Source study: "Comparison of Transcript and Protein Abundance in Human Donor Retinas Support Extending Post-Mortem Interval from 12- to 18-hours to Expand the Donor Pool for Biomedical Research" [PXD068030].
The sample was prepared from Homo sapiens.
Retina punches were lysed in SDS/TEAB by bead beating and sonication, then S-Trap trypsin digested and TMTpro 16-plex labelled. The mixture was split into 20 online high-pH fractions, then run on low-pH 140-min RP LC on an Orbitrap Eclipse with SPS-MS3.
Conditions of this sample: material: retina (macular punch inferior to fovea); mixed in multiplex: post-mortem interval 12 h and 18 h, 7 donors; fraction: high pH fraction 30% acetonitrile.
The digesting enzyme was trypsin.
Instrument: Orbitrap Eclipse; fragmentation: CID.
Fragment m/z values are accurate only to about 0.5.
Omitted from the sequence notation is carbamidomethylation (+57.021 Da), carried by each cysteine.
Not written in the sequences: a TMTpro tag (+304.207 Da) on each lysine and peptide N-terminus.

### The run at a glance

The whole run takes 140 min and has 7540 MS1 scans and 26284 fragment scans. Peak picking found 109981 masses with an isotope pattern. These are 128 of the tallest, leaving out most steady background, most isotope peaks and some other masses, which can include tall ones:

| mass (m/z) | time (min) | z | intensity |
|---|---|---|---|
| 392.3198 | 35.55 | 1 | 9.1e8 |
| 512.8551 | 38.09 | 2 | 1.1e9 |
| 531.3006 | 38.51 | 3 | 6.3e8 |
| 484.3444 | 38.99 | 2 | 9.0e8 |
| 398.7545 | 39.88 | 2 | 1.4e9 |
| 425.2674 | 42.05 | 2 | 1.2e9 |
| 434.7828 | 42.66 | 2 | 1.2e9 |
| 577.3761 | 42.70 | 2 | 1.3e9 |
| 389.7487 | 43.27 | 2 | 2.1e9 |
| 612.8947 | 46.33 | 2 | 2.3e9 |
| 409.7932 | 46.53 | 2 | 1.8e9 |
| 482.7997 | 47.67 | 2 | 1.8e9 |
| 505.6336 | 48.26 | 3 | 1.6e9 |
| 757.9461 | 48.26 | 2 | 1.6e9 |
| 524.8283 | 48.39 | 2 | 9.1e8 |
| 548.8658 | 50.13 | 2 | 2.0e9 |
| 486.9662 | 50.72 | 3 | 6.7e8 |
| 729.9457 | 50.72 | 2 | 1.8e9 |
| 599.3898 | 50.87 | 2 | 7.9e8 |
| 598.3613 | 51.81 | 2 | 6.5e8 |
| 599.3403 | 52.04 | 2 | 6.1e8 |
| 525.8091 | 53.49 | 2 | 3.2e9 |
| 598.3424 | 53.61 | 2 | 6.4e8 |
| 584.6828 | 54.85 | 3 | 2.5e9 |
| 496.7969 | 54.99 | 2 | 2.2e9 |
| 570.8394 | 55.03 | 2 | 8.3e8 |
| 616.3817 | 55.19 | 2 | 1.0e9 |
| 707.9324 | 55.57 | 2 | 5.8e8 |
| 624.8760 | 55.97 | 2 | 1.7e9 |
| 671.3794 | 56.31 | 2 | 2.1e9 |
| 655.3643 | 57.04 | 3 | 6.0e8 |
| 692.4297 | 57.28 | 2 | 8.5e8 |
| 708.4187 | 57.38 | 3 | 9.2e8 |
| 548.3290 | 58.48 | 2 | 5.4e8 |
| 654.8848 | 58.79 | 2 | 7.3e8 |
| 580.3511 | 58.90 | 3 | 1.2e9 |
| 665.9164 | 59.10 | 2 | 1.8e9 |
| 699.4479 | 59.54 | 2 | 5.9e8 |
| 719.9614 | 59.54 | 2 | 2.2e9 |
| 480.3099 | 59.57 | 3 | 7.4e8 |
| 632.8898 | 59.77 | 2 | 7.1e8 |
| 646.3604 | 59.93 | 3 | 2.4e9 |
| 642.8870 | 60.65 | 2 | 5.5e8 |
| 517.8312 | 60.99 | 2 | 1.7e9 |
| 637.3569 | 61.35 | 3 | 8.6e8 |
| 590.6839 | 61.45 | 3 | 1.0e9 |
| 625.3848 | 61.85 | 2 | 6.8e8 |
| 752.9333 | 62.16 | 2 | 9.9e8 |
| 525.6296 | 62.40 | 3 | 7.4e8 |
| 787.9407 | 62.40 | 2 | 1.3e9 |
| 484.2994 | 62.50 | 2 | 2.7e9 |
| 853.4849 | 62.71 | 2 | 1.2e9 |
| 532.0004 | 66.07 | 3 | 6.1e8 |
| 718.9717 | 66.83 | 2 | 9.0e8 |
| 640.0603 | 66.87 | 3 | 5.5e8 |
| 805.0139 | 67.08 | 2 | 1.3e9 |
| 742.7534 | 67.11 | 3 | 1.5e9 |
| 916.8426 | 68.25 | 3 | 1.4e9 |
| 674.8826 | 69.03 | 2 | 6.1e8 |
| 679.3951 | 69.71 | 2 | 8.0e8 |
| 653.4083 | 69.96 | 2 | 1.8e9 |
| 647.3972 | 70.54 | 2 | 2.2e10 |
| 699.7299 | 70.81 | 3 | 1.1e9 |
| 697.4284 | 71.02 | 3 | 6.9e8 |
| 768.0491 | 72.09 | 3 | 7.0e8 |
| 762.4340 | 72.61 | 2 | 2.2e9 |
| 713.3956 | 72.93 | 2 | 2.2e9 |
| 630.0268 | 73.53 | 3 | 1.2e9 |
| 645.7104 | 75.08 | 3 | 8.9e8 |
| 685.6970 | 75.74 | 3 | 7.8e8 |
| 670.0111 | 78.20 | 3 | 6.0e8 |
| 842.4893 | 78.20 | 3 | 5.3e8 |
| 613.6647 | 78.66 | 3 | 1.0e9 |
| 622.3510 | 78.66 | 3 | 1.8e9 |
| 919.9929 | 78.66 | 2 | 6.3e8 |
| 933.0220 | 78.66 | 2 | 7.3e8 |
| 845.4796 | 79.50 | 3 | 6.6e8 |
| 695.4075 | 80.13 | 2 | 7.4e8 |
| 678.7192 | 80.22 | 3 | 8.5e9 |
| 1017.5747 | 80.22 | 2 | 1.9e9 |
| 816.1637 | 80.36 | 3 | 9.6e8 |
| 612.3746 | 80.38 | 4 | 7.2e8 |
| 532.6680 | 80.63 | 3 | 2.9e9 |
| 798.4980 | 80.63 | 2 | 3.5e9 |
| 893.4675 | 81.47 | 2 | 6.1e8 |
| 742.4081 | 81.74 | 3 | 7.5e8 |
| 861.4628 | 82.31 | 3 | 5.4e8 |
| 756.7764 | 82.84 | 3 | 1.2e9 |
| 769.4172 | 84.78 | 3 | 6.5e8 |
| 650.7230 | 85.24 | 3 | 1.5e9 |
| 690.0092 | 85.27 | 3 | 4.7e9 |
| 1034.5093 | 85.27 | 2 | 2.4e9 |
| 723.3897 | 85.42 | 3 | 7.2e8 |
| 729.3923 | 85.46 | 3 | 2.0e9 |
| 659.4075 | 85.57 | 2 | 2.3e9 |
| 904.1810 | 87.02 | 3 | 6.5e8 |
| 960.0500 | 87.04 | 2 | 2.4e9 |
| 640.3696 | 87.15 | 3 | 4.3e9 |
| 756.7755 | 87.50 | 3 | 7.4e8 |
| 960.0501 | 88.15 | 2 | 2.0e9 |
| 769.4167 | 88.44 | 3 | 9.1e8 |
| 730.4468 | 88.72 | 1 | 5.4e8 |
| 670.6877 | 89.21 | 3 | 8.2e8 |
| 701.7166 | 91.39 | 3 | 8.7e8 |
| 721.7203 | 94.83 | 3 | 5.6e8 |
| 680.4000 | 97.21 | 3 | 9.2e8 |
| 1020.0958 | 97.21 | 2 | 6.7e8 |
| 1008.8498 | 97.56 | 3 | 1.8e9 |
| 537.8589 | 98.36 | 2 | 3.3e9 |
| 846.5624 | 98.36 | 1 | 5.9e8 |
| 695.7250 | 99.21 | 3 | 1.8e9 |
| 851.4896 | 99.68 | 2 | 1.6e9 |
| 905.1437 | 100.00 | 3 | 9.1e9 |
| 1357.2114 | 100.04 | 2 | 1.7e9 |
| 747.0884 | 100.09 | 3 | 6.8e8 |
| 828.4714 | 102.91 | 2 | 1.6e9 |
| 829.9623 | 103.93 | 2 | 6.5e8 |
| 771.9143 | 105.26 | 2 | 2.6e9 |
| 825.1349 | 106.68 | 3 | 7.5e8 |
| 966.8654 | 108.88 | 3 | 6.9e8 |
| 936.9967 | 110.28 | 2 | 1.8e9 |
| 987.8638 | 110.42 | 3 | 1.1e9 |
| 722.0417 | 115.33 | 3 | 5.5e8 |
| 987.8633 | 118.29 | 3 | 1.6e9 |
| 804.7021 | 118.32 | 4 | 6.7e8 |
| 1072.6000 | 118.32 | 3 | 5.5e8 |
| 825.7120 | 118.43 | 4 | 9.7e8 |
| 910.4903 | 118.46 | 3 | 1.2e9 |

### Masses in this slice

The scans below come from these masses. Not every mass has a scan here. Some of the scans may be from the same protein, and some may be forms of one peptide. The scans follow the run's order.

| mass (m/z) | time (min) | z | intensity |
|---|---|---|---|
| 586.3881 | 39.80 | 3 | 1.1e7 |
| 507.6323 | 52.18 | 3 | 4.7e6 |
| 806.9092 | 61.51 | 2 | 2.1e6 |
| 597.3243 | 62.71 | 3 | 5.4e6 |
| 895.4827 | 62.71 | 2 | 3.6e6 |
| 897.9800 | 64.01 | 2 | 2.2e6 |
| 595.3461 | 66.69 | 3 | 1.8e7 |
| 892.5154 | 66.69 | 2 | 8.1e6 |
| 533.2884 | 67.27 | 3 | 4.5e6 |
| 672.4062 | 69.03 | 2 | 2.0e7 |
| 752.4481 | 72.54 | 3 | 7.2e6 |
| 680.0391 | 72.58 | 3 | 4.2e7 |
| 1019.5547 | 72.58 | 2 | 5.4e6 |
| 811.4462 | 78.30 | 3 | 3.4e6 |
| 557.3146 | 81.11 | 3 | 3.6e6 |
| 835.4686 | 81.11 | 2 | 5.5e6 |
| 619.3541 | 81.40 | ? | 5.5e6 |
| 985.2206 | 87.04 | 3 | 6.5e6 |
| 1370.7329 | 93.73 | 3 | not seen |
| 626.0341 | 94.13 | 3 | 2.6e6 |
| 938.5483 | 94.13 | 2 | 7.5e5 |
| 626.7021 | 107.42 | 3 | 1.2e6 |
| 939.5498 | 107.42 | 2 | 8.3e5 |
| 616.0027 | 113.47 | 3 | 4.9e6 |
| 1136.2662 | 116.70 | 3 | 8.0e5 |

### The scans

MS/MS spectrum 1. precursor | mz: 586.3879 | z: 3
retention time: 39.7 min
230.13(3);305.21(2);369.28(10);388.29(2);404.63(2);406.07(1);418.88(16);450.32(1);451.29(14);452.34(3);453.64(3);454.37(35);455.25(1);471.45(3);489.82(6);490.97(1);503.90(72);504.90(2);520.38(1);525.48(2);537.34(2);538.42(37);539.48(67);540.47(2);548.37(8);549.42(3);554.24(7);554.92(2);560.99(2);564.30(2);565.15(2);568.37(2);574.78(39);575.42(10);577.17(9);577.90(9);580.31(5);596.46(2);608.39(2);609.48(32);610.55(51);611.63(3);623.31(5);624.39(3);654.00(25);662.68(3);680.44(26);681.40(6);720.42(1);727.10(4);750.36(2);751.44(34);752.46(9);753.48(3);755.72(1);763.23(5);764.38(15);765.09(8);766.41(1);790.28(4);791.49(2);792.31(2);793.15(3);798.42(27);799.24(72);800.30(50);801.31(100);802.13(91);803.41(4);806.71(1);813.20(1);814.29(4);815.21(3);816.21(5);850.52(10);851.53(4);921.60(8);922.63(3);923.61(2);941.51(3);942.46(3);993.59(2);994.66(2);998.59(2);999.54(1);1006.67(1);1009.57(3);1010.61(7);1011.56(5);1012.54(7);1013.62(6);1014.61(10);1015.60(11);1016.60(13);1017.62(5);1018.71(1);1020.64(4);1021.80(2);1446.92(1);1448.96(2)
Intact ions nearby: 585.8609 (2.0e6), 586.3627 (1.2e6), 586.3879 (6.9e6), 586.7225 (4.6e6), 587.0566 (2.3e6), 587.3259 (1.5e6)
First choice: KVAVAAASK (prob. 0.99)
From: Cellular retinoic acid-binding protein 1 (CRABP1, P29762)
Assigned peaks:
451.29,y1
538.42,y2
609.48,y3
305.21,y3^2
680.44,y4
751.44,y5
850.52,y6
921.60,y7
1020.64,y8
369.28,b1^2
418.88,b2^2
454.37,b3^2
1006.67,b4
503.90,b4^2
539.48,b5^2
574.78,b6^2
610.55,b7^2
654.00,b8^2
681.40,y4 13C
752.46,y5 13C
851.53,y6 13C
922.63,y7 13C
1021.80,y8 13C

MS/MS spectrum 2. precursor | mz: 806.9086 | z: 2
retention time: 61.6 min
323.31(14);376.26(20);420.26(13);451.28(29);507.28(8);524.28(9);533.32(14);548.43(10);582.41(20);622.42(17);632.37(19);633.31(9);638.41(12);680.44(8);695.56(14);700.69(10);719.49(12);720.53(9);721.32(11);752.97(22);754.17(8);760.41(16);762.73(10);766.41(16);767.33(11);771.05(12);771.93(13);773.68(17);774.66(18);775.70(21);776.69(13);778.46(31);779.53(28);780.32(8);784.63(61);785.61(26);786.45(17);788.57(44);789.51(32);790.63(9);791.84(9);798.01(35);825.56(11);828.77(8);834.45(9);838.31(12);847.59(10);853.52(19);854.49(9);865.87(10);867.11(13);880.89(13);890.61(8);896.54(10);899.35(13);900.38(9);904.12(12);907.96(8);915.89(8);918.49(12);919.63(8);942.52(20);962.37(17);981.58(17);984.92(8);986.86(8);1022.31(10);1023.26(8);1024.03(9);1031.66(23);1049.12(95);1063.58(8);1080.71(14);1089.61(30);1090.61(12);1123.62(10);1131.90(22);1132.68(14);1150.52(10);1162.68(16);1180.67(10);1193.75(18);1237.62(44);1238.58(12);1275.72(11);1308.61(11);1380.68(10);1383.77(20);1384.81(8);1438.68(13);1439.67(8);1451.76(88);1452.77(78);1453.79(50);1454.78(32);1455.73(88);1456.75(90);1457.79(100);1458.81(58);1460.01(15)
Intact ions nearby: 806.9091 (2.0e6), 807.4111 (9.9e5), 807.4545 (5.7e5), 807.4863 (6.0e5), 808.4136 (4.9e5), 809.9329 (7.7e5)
First choice: ASSTQYFWYR (prob. 0.90)
From: Sodium- and chloride-dependent transporter XTRP3 (SLC6A20, Q9NP91)
Assigned peaks:
524.28,y3
834.45,y5
962.37,y6
1063.58,y7
1150.52,y8
1237.62,y9
376.26,b1
942.52,b6
1089.61,b7
1275.72,b8
1438.68,b9
507.28,y3-NH3
798.01,parent-H2O^2
1090.61,b7 13C
1238.58,y9 13C
1439.67,b9 13C

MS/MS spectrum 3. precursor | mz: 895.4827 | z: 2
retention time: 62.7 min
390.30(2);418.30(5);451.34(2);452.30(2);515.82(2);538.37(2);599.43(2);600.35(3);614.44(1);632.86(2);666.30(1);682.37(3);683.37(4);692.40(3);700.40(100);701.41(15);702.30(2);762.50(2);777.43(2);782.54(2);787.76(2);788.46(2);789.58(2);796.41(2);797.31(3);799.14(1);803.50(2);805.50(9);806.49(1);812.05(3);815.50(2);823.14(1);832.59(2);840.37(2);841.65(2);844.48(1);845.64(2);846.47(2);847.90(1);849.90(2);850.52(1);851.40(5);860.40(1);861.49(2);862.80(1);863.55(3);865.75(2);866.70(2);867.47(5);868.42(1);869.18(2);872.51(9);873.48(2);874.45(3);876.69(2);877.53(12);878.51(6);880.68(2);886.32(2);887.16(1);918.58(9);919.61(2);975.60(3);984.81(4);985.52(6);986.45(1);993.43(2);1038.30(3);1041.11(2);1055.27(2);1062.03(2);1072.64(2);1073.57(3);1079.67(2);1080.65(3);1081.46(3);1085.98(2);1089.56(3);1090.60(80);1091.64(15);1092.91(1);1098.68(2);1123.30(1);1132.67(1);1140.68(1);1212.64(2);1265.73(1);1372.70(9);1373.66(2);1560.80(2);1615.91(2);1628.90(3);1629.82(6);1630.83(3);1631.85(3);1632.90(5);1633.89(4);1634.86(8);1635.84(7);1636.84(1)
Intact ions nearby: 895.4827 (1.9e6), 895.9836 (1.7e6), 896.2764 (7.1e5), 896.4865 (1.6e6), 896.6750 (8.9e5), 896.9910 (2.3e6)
First choice: ICNLLGDPNSQVR (prob. 0.99)
From: CLIP-associating protein 1 (CLASP1, Q7Z460)
Assigned peaks:
700.40,y6
872.51,y8
985.52,y9
1212.64,y11
1372.70,y12
418.30,b1
692.40,b3
805.50,b4
918.58,b5
975.60,b6
1090.60,b7
1615.91,b12
682.37,y6-H2O
683.37,y6-NH3
1080.65,y10-H2O
1072.64,b7-H2O
1073.57,b7-NH3
701.41,y6 13C
806.49,b4 13C
873.48,y8 13C
919.61,b5 13C
986.45,y9 13C
1091.64,b7 13C
1373.66,y12 13C

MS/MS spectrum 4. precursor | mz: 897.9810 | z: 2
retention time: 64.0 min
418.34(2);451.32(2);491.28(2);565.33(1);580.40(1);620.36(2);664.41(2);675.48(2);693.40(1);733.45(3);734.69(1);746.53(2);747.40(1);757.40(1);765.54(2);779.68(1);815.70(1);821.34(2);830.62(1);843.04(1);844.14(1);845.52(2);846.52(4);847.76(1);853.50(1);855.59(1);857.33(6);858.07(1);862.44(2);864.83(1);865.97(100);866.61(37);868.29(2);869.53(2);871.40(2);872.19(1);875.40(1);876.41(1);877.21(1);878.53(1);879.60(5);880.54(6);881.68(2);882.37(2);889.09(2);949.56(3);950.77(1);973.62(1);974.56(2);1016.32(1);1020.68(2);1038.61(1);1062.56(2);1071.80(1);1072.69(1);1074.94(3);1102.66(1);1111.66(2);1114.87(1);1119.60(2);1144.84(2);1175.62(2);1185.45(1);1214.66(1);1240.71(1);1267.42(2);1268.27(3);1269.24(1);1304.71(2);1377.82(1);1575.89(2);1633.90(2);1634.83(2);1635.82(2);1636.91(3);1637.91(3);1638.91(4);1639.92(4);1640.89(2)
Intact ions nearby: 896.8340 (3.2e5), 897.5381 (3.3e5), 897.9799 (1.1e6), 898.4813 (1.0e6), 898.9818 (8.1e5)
First choice: WELLQQM[Oxidation]NVGTR (prob. 0.60)
From: Keratin, type II cytoskeletal 2 epidermal (KRT2, P35908) (or a close relative), a common contaminant, if the peptide is right
Assigned peaks:
821.34,y7
949.56,y8
1175.62,y10
1304.71,y11
620.36,b2
733.45,b3
846.52,b4
889.09,parent-H2O^2

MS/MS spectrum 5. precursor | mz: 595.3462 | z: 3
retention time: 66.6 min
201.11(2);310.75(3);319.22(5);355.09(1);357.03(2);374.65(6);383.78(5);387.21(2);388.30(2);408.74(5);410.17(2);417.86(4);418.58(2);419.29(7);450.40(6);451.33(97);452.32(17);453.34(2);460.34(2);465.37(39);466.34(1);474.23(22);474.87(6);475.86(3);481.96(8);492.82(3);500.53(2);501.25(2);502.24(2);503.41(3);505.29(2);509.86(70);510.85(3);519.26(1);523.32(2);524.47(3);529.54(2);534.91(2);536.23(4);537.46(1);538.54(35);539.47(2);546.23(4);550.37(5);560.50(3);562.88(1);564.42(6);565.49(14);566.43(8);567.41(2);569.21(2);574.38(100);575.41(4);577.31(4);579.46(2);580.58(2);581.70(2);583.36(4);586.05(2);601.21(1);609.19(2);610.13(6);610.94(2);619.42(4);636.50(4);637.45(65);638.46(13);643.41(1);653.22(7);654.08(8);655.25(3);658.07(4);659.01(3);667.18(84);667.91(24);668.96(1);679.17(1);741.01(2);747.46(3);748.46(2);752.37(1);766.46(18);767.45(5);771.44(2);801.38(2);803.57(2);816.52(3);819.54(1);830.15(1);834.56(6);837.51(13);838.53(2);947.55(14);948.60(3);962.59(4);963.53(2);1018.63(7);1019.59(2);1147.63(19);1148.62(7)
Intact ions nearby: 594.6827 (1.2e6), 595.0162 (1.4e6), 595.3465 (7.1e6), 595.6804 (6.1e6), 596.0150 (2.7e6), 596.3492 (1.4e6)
First choice: SLNQSLAEWK (prob. 0.99)
From: Sodium/potassium-transporting ATPase subunit beta-3 (ATP1B3, P54709)
Assigned peaks:
451.33,y1
637.45,y2
319.22,y2^2
766.46,y3
383.78,y3^2
837.51,y4
419.29,y4^2
583.36,y7^2
505.29,b2
747.46,b4
834.56,b5
417.86,b5^2
947.55,b6
474.23,b6^2
1018.63,b7
509.86,b7^2
1147.63,b8
574.38,b8^2
667.18,b9^2
816.52,b5-H2O
465.37,b6-H2O^2
565.49,b8-H2O^2
452.32,y1 13C
638.46,y2 13C
767.45,y3 13C
838.53,y4 13C
948.60,b6 13C

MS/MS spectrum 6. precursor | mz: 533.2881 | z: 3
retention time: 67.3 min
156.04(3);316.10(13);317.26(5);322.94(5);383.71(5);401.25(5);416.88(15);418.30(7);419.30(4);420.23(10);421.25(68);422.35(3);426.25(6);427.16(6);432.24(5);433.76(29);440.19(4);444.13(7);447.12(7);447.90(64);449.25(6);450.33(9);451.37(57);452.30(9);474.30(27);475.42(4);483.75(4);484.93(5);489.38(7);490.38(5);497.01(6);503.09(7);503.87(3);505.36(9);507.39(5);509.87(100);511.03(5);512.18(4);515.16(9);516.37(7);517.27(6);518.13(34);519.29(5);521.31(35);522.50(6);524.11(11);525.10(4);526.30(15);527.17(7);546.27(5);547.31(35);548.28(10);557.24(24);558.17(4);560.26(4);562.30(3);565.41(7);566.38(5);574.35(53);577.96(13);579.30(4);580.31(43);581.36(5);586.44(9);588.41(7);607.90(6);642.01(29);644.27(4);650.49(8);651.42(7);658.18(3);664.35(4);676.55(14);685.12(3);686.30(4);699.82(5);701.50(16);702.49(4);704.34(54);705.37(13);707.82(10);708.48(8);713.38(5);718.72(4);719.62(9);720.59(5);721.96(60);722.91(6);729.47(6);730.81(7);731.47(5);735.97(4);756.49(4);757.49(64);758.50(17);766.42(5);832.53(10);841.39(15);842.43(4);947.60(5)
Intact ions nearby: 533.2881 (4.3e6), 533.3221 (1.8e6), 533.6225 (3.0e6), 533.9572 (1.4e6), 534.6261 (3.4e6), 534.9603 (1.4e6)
First choice: LEPLHFLQCH (prob. 0.99)
From: Leucine-rich repeat and WD repeat-containing protein 1 (LRWD1, Q9UFC0)
Assigned peaks:
156.04,y1
316.10,y2
444.13,y3
557.24,y4
704.34,y5
841.39,y6
421.25,y6^2
526.30,y8^2
418.30,b1
547.31,b2
757.49,b4
447.90,b5^2
521.31,b6^2
577.96,b7^2
642.01,b8^2
721.96,b9^2
548.28,b2 13C
558.17,y4 13C
705.37,y5 13C
758.50,b4 13C
842.43,y6 13C

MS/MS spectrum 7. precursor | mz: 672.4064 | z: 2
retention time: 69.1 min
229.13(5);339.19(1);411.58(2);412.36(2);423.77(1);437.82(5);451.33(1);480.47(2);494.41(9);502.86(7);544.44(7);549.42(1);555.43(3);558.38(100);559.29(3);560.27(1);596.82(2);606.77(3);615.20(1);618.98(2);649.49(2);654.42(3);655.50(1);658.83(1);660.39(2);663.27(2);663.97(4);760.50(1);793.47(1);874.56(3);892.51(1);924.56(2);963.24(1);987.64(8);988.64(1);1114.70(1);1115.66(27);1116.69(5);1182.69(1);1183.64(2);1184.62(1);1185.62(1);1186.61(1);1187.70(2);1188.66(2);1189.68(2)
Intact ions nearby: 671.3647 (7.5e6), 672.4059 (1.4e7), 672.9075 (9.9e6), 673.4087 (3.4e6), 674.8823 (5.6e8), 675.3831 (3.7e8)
First choice: LHVGYLQPL (prob. 0.99)
From: Sodium/potassium-transporting ATPase subunit beta-3 (ATP1B3, P54709)
Assigned peaks:
229.13,y2
555.43,b2
654.42,b3
874.56,b5
437.82,b5^2
987.64,b6
494.41,b6^2
1115.66,b7
558.38,b7^2
655.50,b3 13C
988.64,b6 13C
1116.69,b7 13C

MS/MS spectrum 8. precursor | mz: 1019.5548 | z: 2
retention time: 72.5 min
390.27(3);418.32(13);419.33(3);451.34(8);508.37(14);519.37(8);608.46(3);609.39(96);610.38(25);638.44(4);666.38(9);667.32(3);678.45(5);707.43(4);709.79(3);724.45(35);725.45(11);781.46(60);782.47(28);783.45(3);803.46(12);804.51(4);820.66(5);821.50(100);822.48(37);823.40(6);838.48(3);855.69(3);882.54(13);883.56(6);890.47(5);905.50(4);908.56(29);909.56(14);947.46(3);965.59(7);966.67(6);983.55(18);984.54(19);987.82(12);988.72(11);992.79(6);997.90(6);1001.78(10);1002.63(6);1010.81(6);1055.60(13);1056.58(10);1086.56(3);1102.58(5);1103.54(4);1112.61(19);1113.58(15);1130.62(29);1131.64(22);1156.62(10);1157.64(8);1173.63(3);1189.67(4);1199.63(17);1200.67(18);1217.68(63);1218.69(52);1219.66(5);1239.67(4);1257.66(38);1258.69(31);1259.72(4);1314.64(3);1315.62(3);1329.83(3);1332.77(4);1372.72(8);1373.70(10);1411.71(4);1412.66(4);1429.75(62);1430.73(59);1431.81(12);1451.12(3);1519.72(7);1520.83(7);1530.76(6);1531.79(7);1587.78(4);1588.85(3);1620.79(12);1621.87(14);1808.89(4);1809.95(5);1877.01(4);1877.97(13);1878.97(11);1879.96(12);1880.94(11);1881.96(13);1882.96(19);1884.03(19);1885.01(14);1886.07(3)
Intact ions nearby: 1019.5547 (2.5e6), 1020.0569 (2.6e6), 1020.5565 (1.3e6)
First choice: LTFDTTFSPN[Deamidated]TGK (prob. 0.99)
From: Non-selective voltage-gated ion channel VDAC2 (VDAC2, P45880)
Assigned peaks:
451.34,y1
508.37,y2
609.39,y3
724.45,y4
821.50,y5
908.56,y6
1055.60,y7
1156.62,y8
1257.66,y9
1372.72,y10
1519.72,y11
1620.79,y12
418.32,b1
519.37,b2
666.38,b3
781.46,b4
882.54,b5
983.55,b6
1130.62,b7
1217.68,b8
1314.64,b9
1429.75,b10
1530.76,b11
1587.78,b12
707.43,y4-NH3
803.46,y5-H2O
890.47,y6-H2O
1239.67,y9-H2O
965.59,b6-H2O
1112.61,b7-H2O
1199.63,b8-H2O
1411.71,b10-H2O
1412.66,b10-NH3
390.27,a1
638.44,a3
1189.67,a8
419.33,b1 13C
610.38,y3 13C
667.32,b3 13C
725.45,y4 13C
782.47,b4 13C
822.48,y5 13C
883.56,b5 13C
909.56,y6 13C
1056.58,y7 13C
1113.58,b7-H2O 13C
1131.64,b7 13C
1157.64,y8 13C
1218.69,b8 13C
1258.69,y9 13C
1315.62,b9 13C
1430.73,b10 13C
1520.83,y11 13C
1531.79,b11 13C
1588.85,b12 13C
1621.87,y12 13C

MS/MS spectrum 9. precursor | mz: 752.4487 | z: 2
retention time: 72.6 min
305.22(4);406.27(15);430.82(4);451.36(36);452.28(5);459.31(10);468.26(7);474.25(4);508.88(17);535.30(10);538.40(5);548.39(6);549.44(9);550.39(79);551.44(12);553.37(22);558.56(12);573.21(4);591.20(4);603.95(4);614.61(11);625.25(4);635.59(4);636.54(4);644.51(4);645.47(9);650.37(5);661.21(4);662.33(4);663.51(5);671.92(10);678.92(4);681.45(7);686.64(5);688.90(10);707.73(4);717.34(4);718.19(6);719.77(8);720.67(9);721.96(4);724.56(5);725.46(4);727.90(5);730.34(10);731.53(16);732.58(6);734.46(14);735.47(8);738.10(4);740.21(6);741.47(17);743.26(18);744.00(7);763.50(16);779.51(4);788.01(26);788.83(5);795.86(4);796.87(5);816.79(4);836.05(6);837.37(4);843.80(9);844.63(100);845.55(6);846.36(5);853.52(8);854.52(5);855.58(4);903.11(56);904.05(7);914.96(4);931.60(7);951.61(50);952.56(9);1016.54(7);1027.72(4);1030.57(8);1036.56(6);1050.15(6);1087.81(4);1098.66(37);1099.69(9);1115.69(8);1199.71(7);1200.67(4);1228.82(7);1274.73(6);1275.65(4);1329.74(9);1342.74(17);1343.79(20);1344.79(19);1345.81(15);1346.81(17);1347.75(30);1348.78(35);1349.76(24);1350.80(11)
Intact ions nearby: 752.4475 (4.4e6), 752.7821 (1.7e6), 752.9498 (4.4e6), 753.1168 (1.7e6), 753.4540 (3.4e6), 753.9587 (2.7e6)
First choice: TFPLPAVGLER (prob. 0.99)
From: Mitochondrial nucleoid-associated protein 1 (MTNAP1, Q9BSJ5)
Assigned peaks:
474.25,y4
741.47,y7
951.61,y9
1098.66,y10
406.27,b1
553.37,b2
650.37,b3
763.50,b4
931.60,b6
1030.57,b7
1087.81,b8
1329.74,b10
535.30,b2-H2O
952.56,y9 13C
1099.69,y10 13C

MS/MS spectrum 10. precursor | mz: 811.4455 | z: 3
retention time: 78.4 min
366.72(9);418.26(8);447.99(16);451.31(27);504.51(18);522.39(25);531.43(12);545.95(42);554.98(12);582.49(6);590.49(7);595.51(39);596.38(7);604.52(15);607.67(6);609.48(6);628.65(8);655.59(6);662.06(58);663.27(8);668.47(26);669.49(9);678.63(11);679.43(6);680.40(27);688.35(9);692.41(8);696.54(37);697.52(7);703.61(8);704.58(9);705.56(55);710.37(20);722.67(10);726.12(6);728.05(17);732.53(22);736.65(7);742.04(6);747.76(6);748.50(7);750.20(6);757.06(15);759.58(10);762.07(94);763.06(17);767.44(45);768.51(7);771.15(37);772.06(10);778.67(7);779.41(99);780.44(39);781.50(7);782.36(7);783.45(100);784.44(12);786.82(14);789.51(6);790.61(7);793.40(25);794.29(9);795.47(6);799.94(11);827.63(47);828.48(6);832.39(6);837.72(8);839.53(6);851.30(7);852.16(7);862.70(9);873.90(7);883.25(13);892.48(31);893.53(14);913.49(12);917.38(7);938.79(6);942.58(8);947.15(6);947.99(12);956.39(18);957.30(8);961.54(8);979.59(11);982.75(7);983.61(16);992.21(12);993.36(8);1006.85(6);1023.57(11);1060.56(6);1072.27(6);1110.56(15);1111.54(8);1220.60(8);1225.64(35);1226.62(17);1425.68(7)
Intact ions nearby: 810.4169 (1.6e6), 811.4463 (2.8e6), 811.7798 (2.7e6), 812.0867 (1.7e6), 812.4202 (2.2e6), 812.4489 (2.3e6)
First choice: ILHPELTVDSMIPAYATTR (prob. 0.99)
From: Ganglioside-induced differentiation-associated protein 1 (GDAP1, Q8TB36)
Assigned peaks:
779.41,y7
892.48,y8
1023.57,y9
1110.56,y10
1225.64,y11
1425.68,y13
883.25,y16^2
418.26,b1
531.43,b2
668.47,b3
504.51,b6^2
554.98,b7^2
662.06,b9^2
705.56,b10^2
771.15,b11^2
827.63,b12^2
696.54,b10-H2O^2
762.07,b11-H2O^2
979.59,a6
447.99,b5^2 or y4
604.52,b8^2 or y11-H2O^2
669.49,b3 13C
780.44,y7 13C
893.53,y8 13C
1111.54,y10 13C
1226.62,y11 13C

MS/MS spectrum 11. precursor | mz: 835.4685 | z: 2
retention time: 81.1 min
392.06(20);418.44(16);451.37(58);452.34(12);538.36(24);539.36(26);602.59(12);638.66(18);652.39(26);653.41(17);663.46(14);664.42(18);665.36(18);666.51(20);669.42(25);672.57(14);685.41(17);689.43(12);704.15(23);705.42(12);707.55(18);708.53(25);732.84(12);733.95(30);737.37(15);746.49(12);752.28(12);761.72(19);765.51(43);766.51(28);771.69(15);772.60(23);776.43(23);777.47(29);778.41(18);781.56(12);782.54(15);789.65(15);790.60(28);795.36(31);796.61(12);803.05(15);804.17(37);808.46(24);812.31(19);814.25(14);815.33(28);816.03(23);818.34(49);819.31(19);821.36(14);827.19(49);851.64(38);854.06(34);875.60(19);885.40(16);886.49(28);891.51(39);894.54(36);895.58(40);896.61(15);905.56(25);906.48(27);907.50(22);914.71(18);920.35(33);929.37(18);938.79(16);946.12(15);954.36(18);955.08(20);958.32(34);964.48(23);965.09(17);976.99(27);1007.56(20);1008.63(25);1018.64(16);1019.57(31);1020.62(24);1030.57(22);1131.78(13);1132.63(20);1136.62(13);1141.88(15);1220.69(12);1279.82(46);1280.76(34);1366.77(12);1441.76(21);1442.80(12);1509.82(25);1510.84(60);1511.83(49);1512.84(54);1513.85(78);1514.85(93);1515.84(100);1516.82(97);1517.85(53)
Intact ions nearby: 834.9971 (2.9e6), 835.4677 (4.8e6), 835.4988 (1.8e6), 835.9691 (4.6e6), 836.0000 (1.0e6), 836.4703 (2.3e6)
First choice: SFLIEIQCISR (prob. 0.90)
From: Caveolin-1 (CAV1, Q03135)
Assigned peaks:
663.46,y5
776.43,y6
905.56,y7
1018.64,y8
1131.78,y9
392.06,b1
539.36,b2
652.39,b3
765.51,b4
894.54,b5
1007.56,b6

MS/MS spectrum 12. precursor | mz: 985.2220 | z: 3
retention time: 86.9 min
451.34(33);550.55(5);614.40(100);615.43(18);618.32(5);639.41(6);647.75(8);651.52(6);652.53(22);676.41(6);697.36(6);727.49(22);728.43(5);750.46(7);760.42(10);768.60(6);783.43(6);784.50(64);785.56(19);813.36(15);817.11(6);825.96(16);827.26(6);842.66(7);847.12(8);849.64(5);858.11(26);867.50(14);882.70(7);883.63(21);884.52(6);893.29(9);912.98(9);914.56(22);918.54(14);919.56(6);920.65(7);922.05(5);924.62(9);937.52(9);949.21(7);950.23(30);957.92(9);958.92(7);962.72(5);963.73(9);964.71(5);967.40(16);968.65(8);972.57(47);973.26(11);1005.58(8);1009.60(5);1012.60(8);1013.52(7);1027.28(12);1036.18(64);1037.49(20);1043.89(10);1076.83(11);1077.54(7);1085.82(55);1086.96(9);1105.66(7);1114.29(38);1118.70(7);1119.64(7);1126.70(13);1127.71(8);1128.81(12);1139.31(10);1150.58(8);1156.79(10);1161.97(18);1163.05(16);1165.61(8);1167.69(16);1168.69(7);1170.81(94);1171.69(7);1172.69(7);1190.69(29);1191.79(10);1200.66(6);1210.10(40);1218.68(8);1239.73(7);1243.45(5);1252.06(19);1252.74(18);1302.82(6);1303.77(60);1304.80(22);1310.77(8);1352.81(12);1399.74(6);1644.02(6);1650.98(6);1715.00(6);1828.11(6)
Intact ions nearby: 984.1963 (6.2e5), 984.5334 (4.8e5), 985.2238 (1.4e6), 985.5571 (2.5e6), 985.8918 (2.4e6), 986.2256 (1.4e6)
First choice: DVLQSASGQLPATAALNEVGIYK (prob. 0.99)
From: RAD50-interacting protein 1 (RINT1, Q6NUQ1)
Assigned peaks:
451.34,y1
614.40,y2
727.49,y3
784.50,y4
883.63,y5
1012.60,y6
1126.70,y7
1239.73,y8
1310.77,y9
1650.98,y13
825.96,y13^2
882.70,y14^2
760.42,b4
918.54,b6
1005.58,b7
1190.69,b9
1303.77,b10
652.53,b10^2
1644.02,b14
1715.00,b15
858.11,b15^2
1828.11,b16
914.56,b16^2
1036.18,b18^2
1085.82,b19^2
1114.29,b20^2
1170.81,b21^2
1252.06,b22^2
768.60,y12-H2O^2
817.11,y13-H2O^2
937.52,y15-H2O^2
1009.60,y17-H2O^2
962.72,b17-H2O^2
1027.28,b18-H2O^2
1076.83,b19-H2O^2
1161.97,y20^2 or b21-H2O^2
615.43,y2 13C
728.43,y3 13C
785.56,y4 13C
884.52,y5 13C
919.56,b6 13C
1013.52,y6 13C
1127.71,y7 13C
1191.79,b9 13C
1304.80,b10 13C

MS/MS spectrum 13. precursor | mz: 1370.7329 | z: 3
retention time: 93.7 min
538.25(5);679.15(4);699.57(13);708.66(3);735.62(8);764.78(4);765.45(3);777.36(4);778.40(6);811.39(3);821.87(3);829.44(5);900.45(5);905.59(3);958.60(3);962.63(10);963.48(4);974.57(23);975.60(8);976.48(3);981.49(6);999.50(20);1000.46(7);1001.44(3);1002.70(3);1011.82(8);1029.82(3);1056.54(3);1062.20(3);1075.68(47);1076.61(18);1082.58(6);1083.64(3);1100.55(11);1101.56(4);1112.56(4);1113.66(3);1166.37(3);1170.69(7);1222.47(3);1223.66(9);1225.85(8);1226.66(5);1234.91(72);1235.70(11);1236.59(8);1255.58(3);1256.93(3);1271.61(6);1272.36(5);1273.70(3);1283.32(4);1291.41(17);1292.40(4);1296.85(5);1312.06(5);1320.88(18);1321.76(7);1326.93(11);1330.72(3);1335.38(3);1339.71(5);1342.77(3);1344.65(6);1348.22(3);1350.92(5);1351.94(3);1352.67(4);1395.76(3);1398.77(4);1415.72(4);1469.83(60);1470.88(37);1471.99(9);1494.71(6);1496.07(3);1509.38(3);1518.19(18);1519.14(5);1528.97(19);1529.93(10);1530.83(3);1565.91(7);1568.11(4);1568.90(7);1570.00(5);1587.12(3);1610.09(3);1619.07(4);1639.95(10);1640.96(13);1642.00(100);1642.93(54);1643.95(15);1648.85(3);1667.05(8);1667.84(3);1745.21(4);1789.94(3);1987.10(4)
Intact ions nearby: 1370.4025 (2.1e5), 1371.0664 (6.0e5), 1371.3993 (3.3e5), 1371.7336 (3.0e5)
First choice: AMQAAGQIPATALLPTM[Oxidation]TPDGLAVTPTPVPVVGSQMTR selected as M+1 (prob. 0.85)
From: Splicing factor U2AF 65 kDa subunit (U2AF2, P26368)
Assigned peaks:
778.40,y7
974.57,y9
1170.69,y11
1469.83,y14
735.62,y14^2
1568.90,y15
1639.95,y16
905.59,y18^2
1011.82,y20^2
1062.20,y21^2
1234.91,y24^2
1291.41,y25^2
1518.19,y30^2
962.63,b7
1075.68,b8
1528.97,b13
1642.00,b14
1987.10,b17
1320.88,b24^2
1398.77,b12-NH3
1225.85,y24-H2O^2 or b10-H2O
963.48,b7 13C
975.60,y9 13C
1076.61,b8 13C
1470.88,y14 13C
1529.93,b13 13C
1570.00,y15 13C
1642.93,b14 13C

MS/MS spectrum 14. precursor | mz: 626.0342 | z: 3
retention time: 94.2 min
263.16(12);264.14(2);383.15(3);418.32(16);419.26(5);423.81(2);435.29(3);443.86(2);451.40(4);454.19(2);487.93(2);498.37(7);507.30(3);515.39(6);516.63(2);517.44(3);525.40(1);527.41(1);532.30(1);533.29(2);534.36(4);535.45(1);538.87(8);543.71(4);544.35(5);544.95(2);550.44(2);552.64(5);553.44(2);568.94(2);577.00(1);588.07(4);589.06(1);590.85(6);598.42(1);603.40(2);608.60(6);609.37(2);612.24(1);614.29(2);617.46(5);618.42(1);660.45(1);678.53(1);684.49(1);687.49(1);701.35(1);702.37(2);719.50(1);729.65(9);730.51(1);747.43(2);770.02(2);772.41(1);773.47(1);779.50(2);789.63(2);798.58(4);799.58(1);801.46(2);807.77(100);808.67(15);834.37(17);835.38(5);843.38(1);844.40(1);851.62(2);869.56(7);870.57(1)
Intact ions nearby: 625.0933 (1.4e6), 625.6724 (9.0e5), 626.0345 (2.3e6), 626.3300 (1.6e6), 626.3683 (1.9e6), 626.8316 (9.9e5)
First choice: ISLEVQLEQLRPF (prob. 0.99)
From: RalBP1-associated Eps domain-containing protein 1 (REPS1, Q96D71)
Assigned peaks:
263.16,y2
789.63,y6
418.32,b1
747.43,b4
544.35,b7^2
729.65,b10^2
807.77,b11^2

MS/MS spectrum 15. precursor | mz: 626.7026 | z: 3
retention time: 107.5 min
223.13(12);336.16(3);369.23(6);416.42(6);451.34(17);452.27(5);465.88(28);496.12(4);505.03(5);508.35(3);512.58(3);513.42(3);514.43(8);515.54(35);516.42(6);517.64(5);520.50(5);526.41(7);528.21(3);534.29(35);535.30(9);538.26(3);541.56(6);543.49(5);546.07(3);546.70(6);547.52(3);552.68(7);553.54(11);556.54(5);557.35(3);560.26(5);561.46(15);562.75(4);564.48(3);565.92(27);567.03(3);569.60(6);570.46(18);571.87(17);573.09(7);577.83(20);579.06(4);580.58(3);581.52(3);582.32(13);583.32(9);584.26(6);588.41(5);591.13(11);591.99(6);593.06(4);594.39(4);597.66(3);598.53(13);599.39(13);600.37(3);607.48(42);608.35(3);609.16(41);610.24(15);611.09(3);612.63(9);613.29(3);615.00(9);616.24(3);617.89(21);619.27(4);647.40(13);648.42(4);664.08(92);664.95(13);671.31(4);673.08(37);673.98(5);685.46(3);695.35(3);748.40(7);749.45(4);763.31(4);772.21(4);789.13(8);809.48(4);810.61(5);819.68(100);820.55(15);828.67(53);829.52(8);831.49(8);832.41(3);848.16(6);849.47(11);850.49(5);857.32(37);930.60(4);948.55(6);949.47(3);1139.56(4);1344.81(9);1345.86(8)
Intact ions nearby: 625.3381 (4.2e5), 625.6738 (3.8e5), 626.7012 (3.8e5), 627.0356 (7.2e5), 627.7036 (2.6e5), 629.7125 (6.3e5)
First choice: LQVGEVVTTIPTIGF (prob. 0.90)
From: ADP-ribosylation factor-like protein 1 (ARL1, P40616)
Assigned peaks:
223.13,y2
336.16,y3
534.29,y5
647.40,y6
748.40,y7
849.47,y8
948.55,y9
930.60,b6
515.54,b7^2
565.92,b8^2
1344.81,b10
673.08,b10^2
828.67,b13^2
857.32,b14^2
685.46,b4-NH3
607.48,b9-H2O^2
664.08,b10-H2O^2
819.68,b13-H2O^2
465.88,b6^2 or y9-H2O^2
535.30,y5 13C
648.42,y6 13C
749.45,y7 13C
850.49,y8 13C
949.47,y9 13C
1345.86,b10 13C

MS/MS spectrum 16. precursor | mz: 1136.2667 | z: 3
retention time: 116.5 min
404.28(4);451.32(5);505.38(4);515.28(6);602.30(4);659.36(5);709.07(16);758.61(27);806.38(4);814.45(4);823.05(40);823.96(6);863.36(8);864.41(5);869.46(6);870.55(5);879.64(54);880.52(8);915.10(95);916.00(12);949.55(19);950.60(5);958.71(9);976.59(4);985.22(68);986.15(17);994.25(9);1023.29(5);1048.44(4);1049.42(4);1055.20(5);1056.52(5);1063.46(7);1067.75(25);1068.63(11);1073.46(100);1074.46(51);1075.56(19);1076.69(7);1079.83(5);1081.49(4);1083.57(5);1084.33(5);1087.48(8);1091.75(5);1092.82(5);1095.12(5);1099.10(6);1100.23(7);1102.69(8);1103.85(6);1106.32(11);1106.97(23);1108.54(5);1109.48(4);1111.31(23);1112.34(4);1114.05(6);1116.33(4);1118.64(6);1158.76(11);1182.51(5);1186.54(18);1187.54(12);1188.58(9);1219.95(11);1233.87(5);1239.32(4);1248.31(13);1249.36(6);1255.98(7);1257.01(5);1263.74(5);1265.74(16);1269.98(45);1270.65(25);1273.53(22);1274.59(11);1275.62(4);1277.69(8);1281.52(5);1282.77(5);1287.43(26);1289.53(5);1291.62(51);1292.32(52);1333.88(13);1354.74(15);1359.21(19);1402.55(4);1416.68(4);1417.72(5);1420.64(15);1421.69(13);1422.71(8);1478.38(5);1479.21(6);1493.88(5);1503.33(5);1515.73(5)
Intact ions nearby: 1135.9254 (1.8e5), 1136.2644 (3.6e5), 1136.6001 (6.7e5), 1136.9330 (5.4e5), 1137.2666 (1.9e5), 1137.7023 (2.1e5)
First choice: VSNSPSQAIEVVELASAFSLPICEGLTQR (prob. 0.90)
From: Small ribosomal subunit protein mS39 (PTCD3, Q96EY7)
Assigned peaks:
863.36,y7
1073.46,y9
1186.54,y10
1273.53,y11
1420.64,y12
1416.68,b11
709.07,b11^2
1515.73,b12
823.05,b13^2
879.64,b14^2
915.10,b15^2
958.71,b16^2
994.25,b17^2
1067.75,b18^2
1111.31,b19^2
949.55,b16-H2O^2
985.22,b17-H2O^2
1158.76,b20-H2O^2
864.41,y7 13C
1074.46,y9 13C
1187.54,y10 13C
1274.59,y11 13C
1421.69,y12 13C

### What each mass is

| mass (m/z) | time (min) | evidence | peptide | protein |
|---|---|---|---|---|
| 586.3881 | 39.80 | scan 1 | KVAVAAASK | CRABP1 |
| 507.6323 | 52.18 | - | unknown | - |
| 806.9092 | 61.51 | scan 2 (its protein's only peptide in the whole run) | ASSTQYFWYR | SLC6A20 (rests on one peptide) |
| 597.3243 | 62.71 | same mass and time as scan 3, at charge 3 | ICNLLGDPNSQVR | CLASP1 |
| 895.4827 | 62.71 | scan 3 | ICNLLGDPNSQVR | CLASP1 |
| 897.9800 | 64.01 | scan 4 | WELLQQM[Oxidation]NVGTR (uncertain) | KRT2 (or a close relative), a contaminant, if the peptide is right |
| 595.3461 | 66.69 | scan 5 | SLNQSLAEWK | ATP1B3 |
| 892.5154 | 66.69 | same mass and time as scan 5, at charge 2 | SLNQSLAEWK | ATP1B3 |
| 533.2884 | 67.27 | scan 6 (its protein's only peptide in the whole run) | LEPLHFLQCH | LRWD1 (rests on one peptide) |
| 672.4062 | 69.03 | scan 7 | LHVGYLQPL | ATP1B3 |
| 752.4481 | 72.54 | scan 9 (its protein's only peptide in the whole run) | TFPLPAVGLER | MTNAP1 (rests on one peptide) |
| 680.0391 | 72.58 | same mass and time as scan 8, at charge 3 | LTFDTTFSPN[Deamidated]TGK | VDAC2 |
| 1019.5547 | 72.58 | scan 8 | LTFDTTFSPN[Deamidated]TGK | VDAC2 |
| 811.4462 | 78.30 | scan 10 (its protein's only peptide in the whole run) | ILHPELTVDSMIPAYATTR | GDAP1 (rests on one peptide) |
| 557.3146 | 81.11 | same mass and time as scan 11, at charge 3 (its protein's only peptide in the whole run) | SFLIEIQCISR | CAV1 (rests on one peptide) |
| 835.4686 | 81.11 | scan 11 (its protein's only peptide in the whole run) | SFLIEIQCISR | CAV1 (rests on one peptide) |
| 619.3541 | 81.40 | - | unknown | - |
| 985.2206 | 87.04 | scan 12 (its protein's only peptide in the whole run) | DVLQSASGQLPATAALNEVGIYK | RINT1 (rests on one peptide) |
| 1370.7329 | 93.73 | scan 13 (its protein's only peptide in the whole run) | AMQAAGQIPATALLPTM[Oxidation]TPDGLAVTPTPVPVVGSQMTR selected as M+1 | U2AF2 (rests on one peptide) |
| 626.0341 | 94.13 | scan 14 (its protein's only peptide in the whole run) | ISLEVQLEQLRPF | REPS1 (rests on one peptide) |
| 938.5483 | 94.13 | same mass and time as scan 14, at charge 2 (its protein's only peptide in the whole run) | ISLEVQLEQLRPF | REPS1 (rests on one peptide) |
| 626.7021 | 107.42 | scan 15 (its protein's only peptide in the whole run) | LQVGEVVTTIPTIGF | ARL1 (rests on one peptide) |
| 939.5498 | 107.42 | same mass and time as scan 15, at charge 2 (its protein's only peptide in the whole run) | LQVGEVVTTIPTIGF | ARL1 (rests on one peptide) |
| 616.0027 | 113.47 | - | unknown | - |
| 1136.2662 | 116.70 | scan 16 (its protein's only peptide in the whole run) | VSNSPSQAIEVVELASAFSLPICEGLTQR | PTCD3 (rests on one peptide) |

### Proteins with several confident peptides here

- Scans 5 and 7: 2 peptides of Sodium/potassium-transporting ATPase subunit beta-3 (ATP1B3, P54709). These scans cover residues 8-17 and 222-230 of its 279 residues.